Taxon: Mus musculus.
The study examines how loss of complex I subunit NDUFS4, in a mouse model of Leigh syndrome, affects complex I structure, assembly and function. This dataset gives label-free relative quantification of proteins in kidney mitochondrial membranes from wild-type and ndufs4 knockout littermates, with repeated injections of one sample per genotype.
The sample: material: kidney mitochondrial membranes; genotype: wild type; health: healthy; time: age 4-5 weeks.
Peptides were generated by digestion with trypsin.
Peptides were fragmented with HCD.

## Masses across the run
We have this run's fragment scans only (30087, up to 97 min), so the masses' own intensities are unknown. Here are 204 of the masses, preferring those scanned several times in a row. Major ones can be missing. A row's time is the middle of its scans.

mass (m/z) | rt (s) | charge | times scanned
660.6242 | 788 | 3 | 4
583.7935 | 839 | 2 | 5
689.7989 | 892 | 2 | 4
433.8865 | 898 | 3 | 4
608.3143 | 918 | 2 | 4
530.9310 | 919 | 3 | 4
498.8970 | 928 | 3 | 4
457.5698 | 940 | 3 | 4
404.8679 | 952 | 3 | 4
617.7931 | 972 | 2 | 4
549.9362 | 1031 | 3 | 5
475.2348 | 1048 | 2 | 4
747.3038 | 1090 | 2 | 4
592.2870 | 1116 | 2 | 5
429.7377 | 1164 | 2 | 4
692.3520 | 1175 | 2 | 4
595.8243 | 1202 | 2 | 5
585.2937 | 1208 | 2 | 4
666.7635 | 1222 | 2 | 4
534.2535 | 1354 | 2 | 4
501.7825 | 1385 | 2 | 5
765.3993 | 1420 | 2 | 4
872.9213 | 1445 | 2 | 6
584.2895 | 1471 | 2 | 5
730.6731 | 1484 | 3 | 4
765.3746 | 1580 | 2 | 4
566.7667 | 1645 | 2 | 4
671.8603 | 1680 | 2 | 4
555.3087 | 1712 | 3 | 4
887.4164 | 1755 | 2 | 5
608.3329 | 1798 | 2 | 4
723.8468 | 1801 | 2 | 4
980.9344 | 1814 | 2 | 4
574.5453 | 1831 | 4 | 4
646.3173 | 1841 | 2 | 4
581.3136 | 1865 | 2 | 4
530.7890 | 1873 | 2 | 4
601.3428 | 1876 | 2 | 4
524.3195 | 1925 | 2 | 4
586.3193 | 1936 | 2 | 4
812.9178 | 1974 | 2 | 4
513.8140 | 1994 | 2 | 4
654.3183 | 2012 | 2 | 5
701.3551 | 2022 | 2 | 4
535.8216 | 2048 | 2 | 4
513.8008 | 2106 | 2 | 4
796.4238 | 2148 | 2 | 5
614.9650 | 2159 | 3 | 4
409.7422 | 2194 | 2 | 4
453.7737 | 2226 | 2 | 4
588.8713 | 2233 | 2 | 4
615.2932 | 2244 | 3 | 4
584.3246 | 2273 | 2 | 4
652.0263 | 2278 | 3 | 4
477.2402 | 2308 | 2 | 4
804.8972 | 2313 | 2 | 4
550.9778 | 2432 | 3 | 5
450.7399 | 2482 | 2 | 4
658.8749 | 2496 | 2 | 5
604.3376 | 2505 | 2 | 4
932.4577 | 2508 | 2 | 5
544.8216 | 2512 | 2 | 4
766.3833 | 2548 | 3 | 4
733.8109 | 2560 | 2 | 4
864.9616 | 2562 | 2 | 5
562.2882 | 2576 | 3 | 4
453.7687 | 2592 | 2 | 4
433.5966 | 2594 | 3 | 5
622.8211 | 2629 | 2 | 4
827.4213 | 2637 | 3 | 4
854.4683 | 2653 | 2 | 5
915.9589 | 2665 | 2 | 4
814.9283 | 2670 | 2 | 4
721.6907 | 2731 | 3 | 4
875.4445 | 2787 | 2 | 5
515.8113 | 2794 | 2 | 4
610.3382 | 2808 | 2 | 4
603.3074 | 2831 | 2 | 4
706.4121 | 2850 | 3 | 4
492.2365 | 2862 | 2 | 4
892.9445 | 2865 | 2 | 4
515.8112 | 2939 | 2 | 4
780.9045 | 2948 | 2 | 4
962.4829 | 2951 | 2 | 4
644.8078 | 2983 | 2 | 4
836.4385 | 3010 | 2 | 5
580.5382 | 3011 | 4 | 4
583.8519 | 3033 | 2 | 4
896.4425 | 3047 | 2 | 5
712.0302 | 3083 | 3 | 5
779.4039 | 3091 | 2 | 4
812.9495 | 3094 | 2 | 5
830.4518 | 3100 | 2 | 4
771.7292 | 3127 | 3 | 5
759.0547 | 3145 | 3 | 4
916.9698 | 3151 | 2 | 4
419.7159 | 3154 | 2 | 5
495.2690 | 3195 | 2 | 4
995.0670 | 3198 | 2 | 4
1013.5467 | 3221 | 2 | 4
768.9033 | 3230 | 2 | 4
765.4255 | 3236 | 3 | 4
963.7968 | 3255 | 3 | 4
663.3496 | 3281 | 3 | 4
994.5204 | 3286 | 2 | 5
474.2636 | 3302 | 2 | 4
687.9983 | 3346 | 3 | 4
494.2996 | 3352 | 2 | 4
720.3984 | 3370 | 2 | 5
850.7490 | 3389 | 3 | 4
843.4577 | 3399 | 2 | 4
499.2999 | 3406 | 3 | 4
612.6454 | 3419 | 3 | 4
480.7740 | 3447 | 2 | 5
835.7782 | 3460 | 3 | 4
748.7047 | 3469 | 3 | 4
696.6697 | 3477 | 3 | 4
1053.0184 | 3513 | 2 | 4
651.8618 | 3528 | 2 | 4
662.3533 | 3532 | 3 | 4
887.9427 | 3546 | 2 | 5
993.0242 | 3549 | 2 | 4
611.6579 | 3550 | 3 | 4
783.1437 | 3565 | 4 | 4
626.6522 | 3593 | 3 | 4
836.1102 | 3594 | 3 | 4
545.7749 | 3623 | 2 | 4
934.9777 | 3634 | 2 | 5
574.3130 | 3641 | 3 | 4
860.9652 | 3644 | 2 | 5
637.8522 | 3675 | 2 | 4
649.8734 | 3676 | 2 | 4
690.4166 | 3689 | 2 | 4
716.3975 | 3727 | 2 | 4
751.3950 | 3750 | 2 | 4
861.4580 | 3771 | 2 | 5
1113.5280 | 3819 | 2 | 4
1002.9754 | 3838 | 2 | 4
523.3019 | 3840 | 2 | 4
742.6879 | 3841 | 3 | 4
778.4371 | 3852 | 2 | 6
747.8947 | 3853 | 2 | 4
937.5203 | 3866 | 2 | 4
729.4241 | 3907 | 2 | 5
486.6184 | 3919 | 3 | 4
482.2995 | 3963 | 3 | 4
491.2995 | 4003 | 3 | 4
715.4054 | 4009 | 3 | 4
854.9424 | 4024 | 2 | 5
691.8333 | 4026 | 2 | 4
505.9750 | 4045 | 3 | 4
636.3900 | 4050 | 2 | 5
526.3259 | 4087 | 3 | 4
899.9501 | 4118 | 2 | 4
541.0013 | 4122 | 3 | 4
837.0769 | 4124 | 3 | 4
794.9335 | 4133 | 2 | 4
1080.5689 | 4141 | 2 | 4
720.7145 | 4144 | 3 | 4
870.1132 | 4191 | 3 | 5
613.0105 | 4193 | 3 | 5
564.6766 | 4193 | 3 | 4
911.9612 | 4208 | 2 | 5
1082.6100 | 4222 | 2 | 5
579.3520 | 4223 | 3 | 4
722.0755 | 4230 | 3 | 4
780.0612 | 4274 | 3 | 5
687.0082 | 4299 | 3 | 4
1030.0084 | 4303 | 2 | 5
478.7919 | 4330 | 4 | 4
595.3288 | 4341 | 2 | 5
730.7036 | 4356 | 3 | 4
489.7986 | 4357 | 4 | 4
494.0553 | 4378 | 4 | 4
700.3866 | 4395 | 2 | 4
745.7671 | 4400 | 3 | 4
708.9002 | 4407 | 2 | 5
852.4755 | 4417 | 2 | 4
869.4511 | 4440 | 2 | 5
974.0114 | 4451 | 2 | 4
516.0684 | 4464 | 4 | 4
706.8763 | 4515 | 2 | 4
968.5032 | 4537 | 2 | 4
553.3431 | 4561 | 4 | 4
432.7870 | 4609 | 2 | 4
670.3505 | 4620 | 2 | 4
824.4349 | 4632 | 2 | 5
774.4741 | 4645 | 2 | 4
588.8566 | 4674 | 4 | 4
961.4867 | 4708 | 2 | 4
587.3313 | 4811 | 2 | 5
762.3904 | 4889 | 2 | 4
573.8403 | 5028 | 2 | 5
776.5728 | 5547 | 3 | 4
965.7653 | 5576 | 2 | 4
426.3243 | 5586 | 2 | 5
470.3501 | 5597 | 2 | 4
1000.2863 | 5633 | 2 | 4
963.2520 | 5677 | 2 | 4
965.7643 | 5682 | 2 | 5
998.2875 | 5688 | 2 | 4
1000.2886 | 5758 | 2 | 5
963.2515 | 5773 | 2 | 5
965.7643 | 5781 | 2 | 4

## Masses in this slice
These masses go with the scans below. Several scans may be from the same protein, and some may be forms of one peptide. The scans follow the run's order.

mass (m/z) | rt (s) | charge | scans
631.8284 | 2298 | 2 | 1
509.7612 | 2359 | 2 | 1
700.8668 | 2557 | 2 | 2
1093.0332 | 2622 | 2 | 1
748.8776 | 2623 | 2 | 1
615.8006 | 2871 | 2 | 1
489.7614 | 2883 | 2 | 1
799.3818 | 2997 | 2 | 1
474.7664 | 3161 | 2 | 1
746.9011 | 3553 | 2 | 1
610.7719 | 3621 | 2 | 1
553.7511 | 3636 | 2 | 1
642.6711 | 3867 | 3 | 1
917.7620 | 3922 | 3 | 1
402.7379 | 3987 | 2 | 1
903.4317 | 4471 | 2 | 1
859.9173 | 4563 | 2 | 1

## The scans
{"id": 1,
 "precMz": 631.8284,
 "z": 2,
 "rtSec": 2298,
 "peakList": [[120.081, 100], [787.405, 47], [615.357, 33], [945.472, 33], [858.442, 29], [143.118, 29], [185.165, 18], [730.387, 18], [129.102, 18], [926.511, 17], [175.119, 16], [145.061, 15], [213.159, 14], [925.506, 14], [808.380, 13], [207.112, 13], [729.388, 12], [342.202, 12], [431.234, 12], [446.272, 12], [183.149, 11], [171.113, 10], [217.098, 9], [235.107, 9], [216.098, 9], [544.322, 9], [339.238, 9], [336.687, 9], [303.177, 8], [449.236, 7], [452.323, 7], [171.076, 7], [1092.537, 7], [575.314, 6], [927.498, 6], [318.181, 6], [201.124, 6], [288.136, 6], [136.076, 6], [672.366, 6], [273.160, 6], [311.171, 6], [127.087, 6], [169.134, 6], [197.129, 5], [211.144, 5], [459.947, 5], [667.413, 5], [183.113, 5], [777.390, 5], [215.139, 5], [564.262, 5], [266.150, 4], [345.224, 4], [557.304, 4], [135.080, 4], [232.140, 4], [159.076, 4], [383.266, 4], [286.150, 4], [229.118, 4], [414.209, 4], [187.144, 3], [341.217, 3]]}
Putative peptide: GLFSAGDALQQR, probability 0.99
Fragment ions:
mz,ion
175.119,y1
303.177,y2
431.234,y3
544.322,y4
615.357,y5
730.387,y6
787.405,y7
858.442,y8
945.472,y9
1092.537,y10
171.113,b2
318.181,b3
286.150,y2-NH3
414.209,y3-NH3
143.118,a2
159.076,int SA
207.112,int FS-CO
216.098,int SAG
217.098,int FS-H2O
235.107,int FS
120.081,Imm-F

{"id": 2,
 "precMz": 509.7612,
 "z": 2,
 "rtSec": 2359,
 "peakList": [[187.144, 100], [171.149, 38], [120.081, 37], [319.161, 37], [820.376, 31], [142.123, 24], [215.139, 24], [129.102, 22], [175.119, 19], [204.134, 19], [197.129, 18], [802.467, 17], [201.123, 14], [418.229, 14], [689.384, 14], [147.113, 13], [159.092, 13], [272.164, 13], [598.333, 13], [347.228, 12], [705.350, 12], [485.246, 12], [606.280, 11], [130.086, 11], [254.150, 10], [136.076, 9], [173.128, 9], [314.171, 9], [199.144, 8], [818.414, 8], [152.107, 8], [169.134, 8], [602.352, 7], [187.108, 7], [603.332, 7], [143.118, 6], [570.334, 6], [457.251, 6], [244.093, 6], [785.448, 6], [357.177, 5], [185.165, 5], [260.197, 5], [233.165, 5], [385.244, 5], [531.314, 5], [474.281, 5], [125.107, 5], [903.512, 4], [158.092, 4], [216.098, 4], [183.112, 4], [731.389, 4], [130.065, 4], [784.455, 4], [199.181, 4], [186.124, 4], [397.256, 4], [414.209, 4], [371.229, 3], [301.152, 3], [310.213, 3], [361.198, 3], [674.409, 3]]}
Putative peptide: VVDVWNMR, probability 0.95
Fragment ions:
mz,ion
175.119,y1
606.280,y4
705.350,y5
820.376,y6
199.144,b2
314.171,b3
158.092,y1-NH3
171.149,a2
159.092,Imm-W

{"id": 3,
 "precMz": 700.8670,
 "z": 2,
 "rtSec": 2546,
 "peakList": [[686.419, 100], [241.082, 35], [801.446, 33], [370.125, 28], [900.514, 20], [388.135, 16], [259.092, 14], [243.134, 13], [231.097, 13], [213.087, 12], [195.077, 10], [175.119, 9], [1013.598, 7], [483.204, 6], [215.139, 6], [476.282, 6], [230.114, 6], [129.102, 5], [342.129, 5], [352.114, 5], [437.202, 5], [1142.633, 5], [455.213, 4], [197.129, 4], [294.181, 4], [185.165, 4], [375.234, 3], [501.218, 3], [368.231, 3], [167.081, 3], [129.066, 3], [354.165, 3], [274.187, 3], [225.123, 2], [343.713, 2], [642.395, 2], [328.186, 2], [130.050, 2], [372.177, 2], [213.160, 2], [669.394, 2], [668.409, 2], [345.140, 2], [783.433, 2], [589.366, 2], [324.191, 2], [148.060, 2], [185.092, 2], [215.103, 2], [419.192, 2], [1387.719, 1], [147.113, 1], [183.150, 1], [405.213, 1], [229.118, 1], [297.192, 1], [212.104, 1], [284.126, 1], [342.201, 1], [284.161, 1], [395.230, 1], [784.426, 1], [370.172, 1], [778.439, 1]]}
Putative peptide: EEELVDPLTTVR, probability 0.99
Fragment ions:
mz,ion
175.119,y1
274.187,y2
375.234,y3
476.282,y4
589.366,y5
686.419,y6
343.713,y6++
801.446,y7
900.514,y8
1013.598,y9
1142.633,y10
259.092,b2
388.135,b3
501.218,b4
668.409,y6-H2O
669.394,y6-NH3
783.433,y7-H2O
784.426,y7-NH3
241.082,b2-H2O
370.125,b3-H2O
483.204,b4-H2O
231.097,a2
185.092,int DP-CO
185.165,int LV-CO
197.129,int LT-H2O
213.087,int DP
213.160,int LV
215.103,int VD
215.139,int LT
225.123,int EL-H2O
243.134,int EL
324.191,int ELV-H2O
328.186,int LVD
342.201,int ELV
354.165,int EEL-H2O
372.177,int EEL

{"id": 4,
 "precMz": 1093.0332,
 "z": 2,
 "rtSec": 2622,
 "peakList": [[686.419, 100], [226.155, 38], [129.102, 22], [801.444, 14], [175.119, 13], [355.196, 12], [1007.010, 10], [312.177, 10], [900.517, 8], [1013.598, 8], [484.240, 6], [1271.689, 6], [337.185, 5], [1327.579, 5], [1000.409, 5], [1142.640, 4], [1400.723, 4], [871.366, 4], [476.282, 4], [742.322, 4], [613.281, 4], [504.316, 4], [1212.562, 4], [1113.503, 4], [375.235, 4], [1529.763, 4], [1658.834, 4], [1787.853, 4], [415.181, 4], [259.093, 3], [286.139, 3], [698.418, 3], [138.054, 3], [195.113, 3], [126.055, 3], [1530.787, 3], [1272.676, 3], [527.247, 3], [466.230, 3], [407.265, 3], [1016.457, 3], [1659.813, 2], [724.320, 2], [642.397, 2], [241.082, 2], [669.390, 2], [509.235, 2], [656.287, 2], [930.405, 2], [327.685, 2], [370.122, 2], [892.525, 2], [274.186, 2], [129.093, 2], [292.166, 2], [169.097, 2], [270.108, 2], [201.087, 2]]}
Against scan 3, this peptide measures about 784.33 Da heavier. Recurring here: scan 3's y2, y3, y4, y6, y7, y8, y9 and y10.
Putative peptide: GDPKEEEEEELVDPLTTVR, probability 0.99
Fragment ions:
mz,ion
175.119,y1
274.186,y2
375.235,y3
476.282,y4
686.419,y6
801.444,y7
900.517,y8
1013.598,y9
1142.640,y10
1271.689,y11
1400.723,y12
1529.763,y13
1787.853,y15
1007.010,y17++
270.108,b3
527.247,b5
656.287,b6
669.390,y6-NH3
509.235,b5-H2O
226.155,int PK
241.082,int EE-H2O
259.093,int EE
337.185,int PKE-H2O
355.196,int PKE
484.240,int PKEE
613.281,int PKEEE
742.322,int PKEEEE

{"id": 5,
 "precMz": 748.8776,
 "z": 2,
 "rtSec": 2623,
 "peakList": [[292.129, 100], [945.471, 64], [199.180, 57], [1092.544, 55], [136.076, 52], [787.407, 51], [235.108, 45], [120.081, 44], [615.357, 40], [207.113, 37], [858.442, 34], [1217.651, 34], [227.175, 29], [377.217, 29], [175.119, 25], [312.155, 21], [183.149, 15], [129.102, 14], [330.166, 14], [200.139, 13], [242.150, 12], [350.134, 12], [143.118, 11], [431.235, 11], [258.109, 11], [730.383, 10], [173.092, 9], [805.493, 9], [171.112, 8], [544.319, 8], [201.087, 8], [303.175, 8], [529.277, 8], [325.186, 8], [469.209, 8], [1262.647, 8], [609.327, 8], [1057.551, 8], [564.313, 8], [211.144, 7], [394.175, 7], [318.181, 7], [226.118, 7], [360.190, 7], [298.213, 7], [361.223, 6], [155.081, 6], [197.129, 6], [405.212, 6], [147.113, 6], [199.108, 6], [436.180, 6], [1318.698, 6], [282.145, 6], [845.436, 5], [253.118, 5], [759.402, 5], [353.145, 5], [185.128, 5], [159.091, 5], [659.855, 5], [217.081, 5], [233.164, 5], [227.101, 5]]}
Relative to scan 1, this peptide measures about 234.10 Da heavier. Shared peaks include scan 1's y3, y4, y5, y6, y7, y8, y9 and y10. Moved by the same mass: that scan's b2 to 405.212 (b4 here).
Putative peptide: YAGLFSAGDALQQR, probability 0.99
Fragment ions:
mz,ion
175.119,y1
303.175,y2
431.235,y3
544.319,y4
615.357,y5
730.383,y6
787.407,y7
858.442,y8
945.471,y9
1092.544,y10
1262.647,y12
235.108,b2
292.129,b3
405.212,b4
207.113,a2
377.217,a4
143.118,int GL-CO
171.112,int GL
185.128,int AL
242.150,int LQ
318.181,int GLF
120.081,Imm-F
136.076,Imm-Y

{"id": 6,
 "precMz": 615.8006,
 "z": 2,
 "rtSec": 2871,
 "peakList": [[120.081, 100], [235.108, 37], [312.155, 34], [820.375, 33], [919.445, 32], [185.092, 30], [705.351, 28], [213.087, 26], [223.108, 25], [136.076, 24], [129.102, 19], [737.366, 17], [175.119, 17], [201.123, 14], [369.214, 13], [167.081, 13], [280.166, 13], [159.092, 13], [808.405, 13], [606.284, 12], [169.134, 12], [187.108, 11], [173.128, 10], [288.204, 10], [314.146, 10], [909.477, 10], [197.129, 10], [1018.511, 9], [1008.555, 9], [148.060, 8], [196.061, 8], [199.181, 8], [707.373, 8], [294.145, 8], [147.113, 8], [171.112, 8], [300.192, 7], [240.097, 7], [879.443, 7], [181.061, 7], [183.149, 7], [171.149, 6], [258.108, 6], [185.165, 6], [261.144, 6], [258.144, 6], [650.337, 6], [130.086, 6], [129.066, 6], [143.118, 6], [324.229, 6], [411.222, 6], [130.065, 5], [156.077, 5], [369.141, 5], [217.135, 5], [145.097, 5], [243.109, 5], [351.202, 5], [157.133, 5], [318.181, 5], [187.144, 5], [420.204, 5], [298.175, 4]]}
Relative to scan 2, this peptide measures about 212.08 Da heavier. Shared peaks include that scan's y1, y4, y5 and y6. Shifted by that mass: that scan's b2 to 411.222 (b4 here).
Putative peptide: DPVVDVWNMR, probability 0.99
Fragment ions:
mz,ion
175.119,y1
420.204,y3
606.284,y4
705.351,y5
820.375,y6
919.445,y7
1018.511,y8
213.087,b2
312.155,b3
411.222,b4
294.145,b3-H2O
185.092,a2
159.092,Imm-W

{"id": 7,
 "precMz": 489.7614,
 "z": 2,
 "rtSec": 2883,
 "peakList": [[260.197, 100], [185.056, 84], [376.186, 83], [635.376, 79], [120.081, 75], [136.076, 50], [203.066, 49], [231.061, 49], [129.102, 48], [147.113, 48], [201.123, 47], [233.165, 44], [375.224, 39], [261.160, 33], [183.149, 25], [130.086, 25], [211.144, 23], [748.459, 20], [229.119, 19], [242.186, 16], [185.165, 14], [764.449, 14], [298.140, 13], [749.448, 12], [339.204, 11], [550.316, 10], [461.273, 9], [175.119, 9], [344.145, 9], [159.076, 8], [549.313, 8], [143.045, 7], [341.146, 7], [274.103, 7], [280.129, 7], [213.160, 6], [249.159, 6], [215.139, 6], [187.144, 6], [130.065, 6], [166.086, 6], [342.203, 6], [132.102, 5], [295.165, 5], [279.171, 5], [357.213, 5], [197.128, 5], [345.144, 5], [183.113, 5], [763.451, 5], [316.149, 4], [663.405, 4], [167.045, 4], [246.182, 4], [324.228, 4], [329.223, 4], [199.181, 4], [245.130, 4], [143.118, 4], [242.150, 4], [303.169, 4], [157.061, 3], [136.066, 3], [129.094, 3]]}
Putative peptide: DDIFLDLK, probability 0.99
Fragment ions:
mz,ion
147.113,y1
260.197,y2
375.224,y3
635.376,y5
748.459,y6
231.061,b2
344.145,b3
129.102,y1-H2O
130.086,y1-NH3
242.186,y2-H2O
357.213,y3-H2O
203.066,a2
316.149,a3
201.123,int DI-CO
229.119,int DI
233.165,int IF-CO
261.160,int IF
342.203,int LDL
376.186,int DIF
120.081,Imm-F

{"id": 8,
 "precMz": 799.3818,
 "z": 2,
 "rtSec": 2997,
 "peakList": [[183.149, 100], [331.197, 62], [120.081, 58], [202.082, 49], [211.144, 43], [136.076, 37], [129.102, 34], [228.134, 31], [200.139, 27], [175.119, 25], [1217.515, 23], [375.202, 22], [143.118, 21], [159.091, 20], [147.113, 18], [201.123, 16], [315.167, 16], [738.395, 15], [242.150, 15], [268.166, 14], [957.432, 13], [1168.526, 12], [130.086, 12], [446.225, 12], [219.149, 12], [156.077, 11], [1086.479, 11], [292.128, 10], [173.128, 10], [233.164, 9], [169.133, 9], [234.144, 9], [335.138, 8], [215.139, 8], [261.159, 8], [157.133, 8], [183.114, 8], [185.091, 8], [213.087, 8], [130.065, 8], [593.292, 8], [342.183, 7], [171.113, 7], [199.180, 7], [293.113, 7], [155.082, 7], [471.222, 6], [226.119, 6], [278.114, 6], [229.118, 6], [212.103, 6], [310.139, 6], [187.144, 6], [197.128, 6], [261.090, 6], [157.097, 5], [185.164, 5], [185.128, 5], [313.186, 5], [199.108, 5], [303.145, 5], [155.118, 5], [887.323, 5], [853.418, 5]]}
Putative peptide: GLPIMESNYFDPSK, probability 0.99
Fragment ions:
mz,ion
147.113,y1
234.144,y2
331.197,y3
446.225,y4
593.292,y5
957.432,y8
1086.479,y9
1217.515,y10
171.113,b2
268.166,b3
129.102,y1-H2O
130.086,y1-NH3
313.186,y3-H2O
143.118,a2
342.183,int PIM
120.081,Imm-F
136.076,Imm-Y

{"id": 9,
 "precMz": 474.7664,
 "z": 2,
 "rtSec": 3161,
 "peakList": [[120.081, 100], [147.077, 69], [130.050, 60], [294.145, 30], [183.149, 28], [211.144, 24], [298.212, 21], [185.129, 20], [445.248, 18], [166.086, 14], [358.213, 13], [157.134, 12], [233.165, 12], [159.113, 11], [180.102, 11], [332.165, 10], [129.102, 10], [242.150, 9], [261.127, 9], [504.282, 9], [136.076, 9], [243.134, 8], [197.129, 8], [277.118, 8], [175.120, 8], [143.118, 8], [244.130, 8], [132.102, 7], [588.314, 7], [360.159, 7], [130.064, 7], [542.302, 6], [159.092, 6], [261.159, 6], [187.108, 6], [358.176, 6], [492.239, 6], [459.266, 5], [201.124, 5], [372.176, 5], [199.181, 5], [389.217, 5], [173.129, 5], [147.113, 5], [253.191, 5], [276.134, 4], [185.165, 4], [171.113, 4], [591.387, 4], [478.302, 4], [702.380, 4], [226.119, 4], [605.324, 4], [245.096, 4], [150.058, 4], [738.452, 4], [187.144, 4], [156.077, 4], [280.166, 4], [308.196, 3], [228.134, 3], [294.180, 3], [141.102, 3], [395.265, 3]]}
Putative peptide: IALM(+15.99)PLFQ, probability 0.99
Fragment ions:
mz,ion
147.077,y1
294.145,y2
504.282,y4
185.129,b2
298.212,b3
445.248,b4
542.302,b5
130.050,y1-NH3
276.134,y2-H2O
277.118,y2-NH3
389.217,y3-H2O
478.302,b5-CH4SO
591.387,b6-CH4SO
738.452,b7-CH4SO
157.134,a2
183.149,int PL-CO
211.144,int PL
233.165,int LF-CO
245.096,int M(+15.99)P
261.127,int LM(+15.99)
261.159,int LF
332.165,int ALM(+15.99)
358.213,int PLF
120.081,Imm-F

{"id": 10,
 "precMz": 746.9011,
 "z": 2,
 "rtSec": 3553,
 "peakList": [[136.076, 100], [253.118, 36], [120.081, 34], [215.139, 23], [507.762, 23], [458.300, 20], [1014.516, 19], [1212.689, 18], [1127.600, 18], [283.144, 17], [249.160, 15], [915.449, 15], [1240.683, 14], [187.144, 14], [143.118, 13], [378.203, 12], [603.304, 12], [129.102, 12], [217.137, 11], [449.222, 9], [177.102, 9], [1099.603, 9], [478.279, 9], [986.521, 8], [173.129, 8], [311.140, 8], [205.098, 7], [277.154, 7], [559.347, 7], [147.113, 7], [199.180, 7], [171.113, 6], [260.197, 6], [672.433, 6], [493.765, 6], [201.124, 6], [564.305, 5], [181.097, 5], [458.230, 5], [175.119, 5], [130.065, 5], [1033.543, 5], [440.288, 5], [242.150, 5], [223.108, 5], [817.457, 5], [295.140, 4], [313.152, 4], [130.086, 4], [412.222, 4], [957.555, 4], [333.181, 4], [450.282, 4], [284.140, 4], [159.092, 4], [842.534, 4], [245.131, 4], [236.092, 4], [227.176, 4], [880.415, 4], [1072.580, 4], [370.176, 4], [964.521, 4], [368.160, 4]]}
Putative peptide: RYPWPTNVLLYA, probability 0.70
Fragment ions:
mz,ion
253.118,y2
603.304,b4
915.449,b7
458.230,b7++
1014.516,b8
507.762,b8++
1127.600,b9
564.305,b9++
1240.683,b10
449.222,b7-H2O++
986.521,a8
1099.603,a9
1212.689,a10
295.140,int PTN-H2O
313.152,int PTN
412.222,int PTNV
440.288,int NVLL
136.076,Imm-Y
159.092,Imm-W

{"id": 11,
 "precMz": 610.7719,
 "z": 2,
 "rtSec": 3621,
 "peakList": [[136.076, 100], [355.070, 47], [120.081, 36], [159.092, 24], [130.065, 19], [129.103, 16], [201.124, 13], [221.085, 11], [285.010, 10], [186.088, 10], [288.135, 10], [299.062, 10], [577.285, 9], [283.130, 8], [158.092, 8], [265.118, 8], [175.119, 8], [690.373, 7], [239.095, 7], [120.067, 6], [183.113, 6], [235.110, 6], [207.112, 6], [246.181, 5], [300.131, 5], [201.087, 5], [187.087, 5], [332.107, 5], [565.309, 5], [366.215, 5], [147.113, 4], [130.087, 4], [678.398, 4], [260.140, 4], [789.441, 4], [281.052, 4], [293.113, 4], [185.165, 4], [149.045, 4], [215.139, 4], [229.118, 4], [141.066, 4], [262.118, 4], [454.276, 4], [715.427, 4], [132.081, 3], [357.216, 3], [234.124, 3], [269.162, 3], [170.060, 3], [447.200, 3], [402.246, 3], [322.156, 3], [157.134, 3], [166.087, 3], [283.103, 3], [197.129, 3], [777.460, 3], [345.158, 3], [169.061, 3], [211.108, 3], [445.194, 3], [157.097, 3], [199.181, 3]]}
Putative peptide: NANFGFTWYT, probability 0.60
Fragment ions:
mz,ion
120.067,y1
283.130,y2
186.088,b2
300.131,b3
447.200,b4
265.118,y2-H2O
169.061,b2-NH3
283.103,b3-NH3
158.092,a2
234.124,int NF-CO
260.140,int TW-CO
262.118,int NF
288.135,int TW
120.081,Imm-F
136.076,Imm-Y
159.092,Imm-W

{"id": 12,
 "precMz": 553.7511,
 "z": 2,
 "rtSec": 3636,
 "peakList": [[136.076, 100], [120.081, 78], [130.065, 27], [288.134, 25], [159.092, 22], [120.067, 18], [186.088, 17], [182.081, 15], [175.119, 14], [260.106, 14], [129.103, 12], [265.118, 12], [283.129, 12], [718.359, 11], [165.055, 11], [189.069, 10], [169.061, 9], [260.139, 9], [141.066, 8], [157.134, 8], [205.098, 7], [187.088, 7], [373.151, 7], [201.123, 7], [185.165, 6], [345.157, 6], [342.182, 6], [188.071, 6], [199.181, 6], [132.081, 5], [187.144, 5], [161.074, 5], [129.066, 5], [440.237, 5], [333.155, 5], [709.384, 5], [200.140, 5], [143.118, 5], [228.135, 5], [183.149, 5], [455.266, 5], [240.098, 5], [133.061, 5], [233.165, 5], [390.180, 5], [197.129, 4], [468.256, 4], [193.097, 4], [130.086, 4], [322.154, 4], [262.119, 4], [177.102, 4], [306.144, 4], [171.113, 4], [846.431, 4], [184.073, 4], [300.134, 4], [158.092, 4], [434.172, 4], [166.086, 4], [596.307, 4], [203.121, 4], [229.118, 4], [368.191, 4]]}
Putative peptide: ANFGFTWYT, probability 0.98
Fragment ions:
mz,ion
120.067,y1
283.129,y2
186.088,b2
333.155,b3
390.180,b4
265.118,y2-H2O
169.061,b2-NH3
373.151,b4-NH3
158.092,a2
177.102,int FG-CO
205.098,int FG
260.139,int TW-CO
262.119,int NF
288.134,int TW
306.144,int GFT
120.081,Imm-F
136.076,Imm-Y
159.092,Imm-W

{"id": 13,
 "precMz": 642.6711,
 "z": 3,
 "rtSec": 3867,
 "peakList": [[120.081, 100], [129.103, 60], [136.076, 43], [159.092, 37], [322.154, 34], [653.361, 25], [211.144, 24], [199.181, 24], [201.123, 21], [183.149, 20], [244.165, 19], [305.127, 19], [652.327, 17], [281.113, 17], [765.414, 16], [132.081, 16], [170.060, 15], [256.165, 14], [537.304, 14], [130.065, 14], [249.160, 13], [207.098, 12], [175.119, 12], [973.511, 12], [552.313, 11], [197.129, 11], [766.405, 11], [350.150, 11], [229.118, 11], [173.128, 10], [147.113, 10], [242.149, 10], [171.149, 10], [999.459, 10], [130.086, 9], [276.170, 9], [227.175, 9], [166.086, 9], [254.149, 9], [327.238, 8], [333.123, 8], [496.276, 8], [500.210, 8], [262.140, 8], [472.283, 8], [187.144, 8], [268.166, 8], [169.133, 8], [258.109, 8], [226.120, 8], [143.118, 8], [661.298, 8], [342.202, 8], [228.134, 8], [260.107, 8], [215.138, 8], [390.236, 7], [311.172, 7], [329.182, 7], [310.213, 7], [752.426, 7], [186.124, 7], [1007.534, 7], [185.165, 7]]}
Putative peptide: WYIQSLQELLDFKDK, probability 0.99
Fragment ions:
mz,ion
147.113,y1
262.140,y2
390.236,y3
537.304,y4
652.327,y5
765.414,y6
1007.534,y8
350.150,b2
129.103,y1-H2O
130.086,y1-NH3
661.298,b5-NH3
322.154,a2
311.172,int IQS-H2O
329.182,int IQS
342.202,int LLD
120.081,Imm-F
136.076,Imm-Y
159.092,Imm-W

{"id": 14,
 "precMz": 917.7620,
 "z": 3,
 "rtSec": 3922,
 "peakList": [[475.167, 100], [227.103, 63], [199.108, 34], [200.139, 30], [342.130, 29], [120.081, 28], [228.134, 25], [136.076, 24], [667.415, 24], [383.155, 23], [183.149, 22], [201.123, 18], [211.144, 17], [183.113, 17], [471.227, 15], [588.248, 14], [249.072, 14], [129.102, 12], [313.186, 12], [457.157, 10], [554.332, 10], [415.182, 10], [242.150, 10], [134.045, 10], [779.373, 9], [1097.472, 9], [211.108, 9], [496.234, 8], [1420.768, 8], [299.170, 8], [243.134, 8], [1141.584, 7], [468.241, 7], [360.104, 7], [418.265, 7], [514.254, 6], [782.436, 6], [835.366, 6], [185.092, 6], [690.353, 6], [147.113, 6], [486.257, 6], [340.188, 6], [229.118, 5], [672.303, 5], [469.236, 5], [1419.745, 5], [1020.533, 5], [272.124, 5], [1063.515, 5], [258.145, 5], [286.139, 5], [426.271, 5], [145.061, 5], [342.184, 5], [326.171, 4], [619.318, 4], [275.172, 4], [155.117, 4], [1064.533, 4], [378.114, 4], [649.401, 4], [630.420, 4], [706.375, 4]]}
Putative peptide: EVN(+0.98)GLPIMESNYFDPSKIQLPEDD, probability 0.85
Fragment ions:
mz,ion
134.045,y1
249.072,y2
378.114,y3
475.167,y4
588.248,y5
1141.584,y10
229.118,b2
514.254,b5
360.104,y3-H2O
457.157,y4-H2O
211.108,b2-H2O
383.155,b4-H2O
706.375,b7-H2O
201.123,a2
486.257,a5
272.124,int VN(+0.98)G
286.139,int N(+0.98)GL
313.186,int PSK
340.188,int LPE
342.130,int PED
342.184,int PIM
426.271,int PSKI
471.227,int PIME
554.332,int PSKIQ
667.415,int PSKIQL
672.303,int PIMESN
120.081,Imm-F
136.076,Imm-Y

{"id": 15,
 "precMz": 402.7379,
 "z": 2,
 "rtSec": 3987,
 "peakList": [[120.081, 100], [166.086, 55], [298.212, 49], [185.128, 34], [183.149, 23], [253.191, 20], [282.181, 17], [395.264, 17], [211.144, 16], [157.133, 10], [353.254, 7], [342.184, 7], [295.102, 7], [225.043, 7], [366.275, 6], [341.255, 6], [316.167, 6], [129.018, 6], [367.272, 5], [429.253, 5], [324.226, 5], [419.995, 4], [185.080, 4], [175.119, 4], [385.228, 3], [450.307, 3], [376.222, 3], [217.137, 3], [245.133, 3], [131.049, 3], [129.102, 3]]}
Putative peptide: IALMPLF, probability 0.75
Fragment ions:
mz,ion
166.086,y1
376.222,y3
185.128,b2
298.212,b3
429.253,b4
157.133,a2
183.149,int PL-CO
211.144,int PL
217.137,int LM-CO
245.133,int LM
316.167,int ALM
342.184,int LMP
120.081,Imm-F

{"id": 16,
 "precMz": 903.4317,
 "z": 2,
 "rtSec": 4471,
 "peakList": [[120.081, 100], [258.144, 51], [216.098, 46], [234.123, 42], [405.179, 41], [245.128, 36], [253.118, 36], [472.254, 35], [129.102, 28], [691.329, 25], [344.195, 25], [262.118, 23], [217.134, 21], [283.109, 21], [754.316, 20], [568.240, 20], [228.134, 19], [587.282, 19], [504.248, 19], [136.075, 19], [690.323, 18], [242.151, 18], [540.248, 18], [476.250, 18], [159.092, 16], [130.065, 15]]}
Putative peptide: SGLM(+15.99)YWPFVQLTNFS, probability 0.80
Fragment ions:
mz,ion
253.118,y2
258.144,b3
405.179,b4
568.240,b5
754.316,b6
690.323,b6-CH4SO
540.248,a5
216.098,int TN
217.134,int PF-CO
228.134,int VQ
234.123,int NF-CO
242.151,int QL
245.128,int PF
262.118,int NF
344.195,int PFV
472.254,int PFVQ
476.250,int LTNF
120.081,Imm-F
136.075,Imm-Y
159.092,Imm-W

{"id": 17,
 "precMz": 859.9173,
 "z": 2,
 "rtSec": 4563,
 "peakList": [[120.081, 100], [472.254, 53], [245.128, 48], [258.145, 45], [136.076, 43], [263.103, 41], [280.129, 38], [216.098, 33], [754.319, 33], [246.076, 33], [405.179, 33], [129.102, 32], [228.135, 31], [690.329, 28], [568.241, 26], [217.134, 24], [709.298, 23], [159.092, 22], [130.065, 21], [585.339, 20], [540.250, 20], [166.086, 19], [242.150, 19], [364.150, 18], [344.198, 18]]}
Putative peptide: SGLM(+15.99)YWPFVQLTNF, probability 0.90
Fragment ions:
mz,ion
166.086,y1
280.129,y2
258.145,b3
405.179,b4
568.241,b5
754.319,b6
263.103,y2-NH3
364.150,y3-NH3
690.329,b6-CH4SO
540.250,a5
216.098,int TN
217.134,int PF-CO
228.135,int VQ
242.150,int QL
245.128,int PF
344.198,int PFV
472.254,int PFVQ
585.339,int PFVQL
120.081,Imm-F
136.076,Imm-Y
159.092,Imm-W

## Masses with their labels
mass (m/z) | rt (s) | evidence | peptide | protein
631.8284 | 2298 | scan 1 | GLFSAGDALQQR | Mpv17l
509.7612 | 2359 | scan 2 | VVDVWNMR | Ndufb11
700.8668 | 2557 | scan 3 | EEELVDPLTTVR | Uqcrh
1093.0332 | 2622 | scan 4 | GDPKEEEEEELVDPLTTVR | Uqcrh
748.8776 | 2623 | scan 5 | YAGLFSAGDALQQR | Mpv17l
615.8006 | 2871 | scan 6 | DPVVDVWNMR | Ndufb11
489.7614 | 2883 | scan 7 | DDIFLDLK | Mpv17l
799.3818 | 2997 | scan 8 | GLPIMESNYFDPSK | Ndufb11
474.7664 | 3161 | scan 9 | IALM(+15.99)PLFQ | Ndufa13
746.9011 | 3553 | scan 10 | RYPWPTNVLLYA (uncertain) | Mpv17l, if the peptide is right
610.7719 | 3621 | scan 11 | NANFGFTWYT (uncertain) | Ndufa13, if the peptide is right
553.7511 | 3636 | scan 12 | ANFGFTWYT | Ndufa13
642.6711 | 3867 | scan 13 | WYIQSLQELLDFKDK | Pdk1
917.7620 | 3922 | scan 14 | EVN(+0.98)GLPIMESNYFDPSKIQLPEDD | Ndufb11
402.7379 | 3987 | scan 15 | IALMPLF (uncertain) | Ndufa13, if the peptide is right
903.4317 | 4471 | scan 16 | SGLM(+15.99)YWPFVQLTNFS (uncertain) | Mpv17l, if the peptide is right
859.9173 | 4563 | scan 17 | SGLM(+15.99)YWPFVQLTNF | Mpv17l

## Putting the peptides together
- Scans 1, 5, 7 and 17: 4 peptides of Mpv17-like protein (Mpv17l, Q99MS3). These scans cover residues 24-37, 112-119 and 128-141 of its 194 residues. Scans 10 and 16 may belong here too.
- Scans 2, 6, 8 and 14: 4 peptides of NADH dehydrogenase [ubiquinone] 1 beta subcomplex subunit 11, mitochondrial (Ndufb11, O09111). These scans cover residues 77-86 and 128-151 of its 151 residues.
- Scans 3 and 4: 2 peptides of Cytochrome b-c1 complex subunit 6, mitochondrial (Uqcrh, P99028). These scans cover residues 14-32 of its 89 residues.
- Scans 9 and 12: 2 peptides of NADH dehydrogenase [ubiquinone] 1 alpha subcomplex subunit 13 (Ndufa13, Q9ERS2). These scans cover residues 69-76 and 136-144 of its 144 residues. Scans 11 and 15 may belong here too.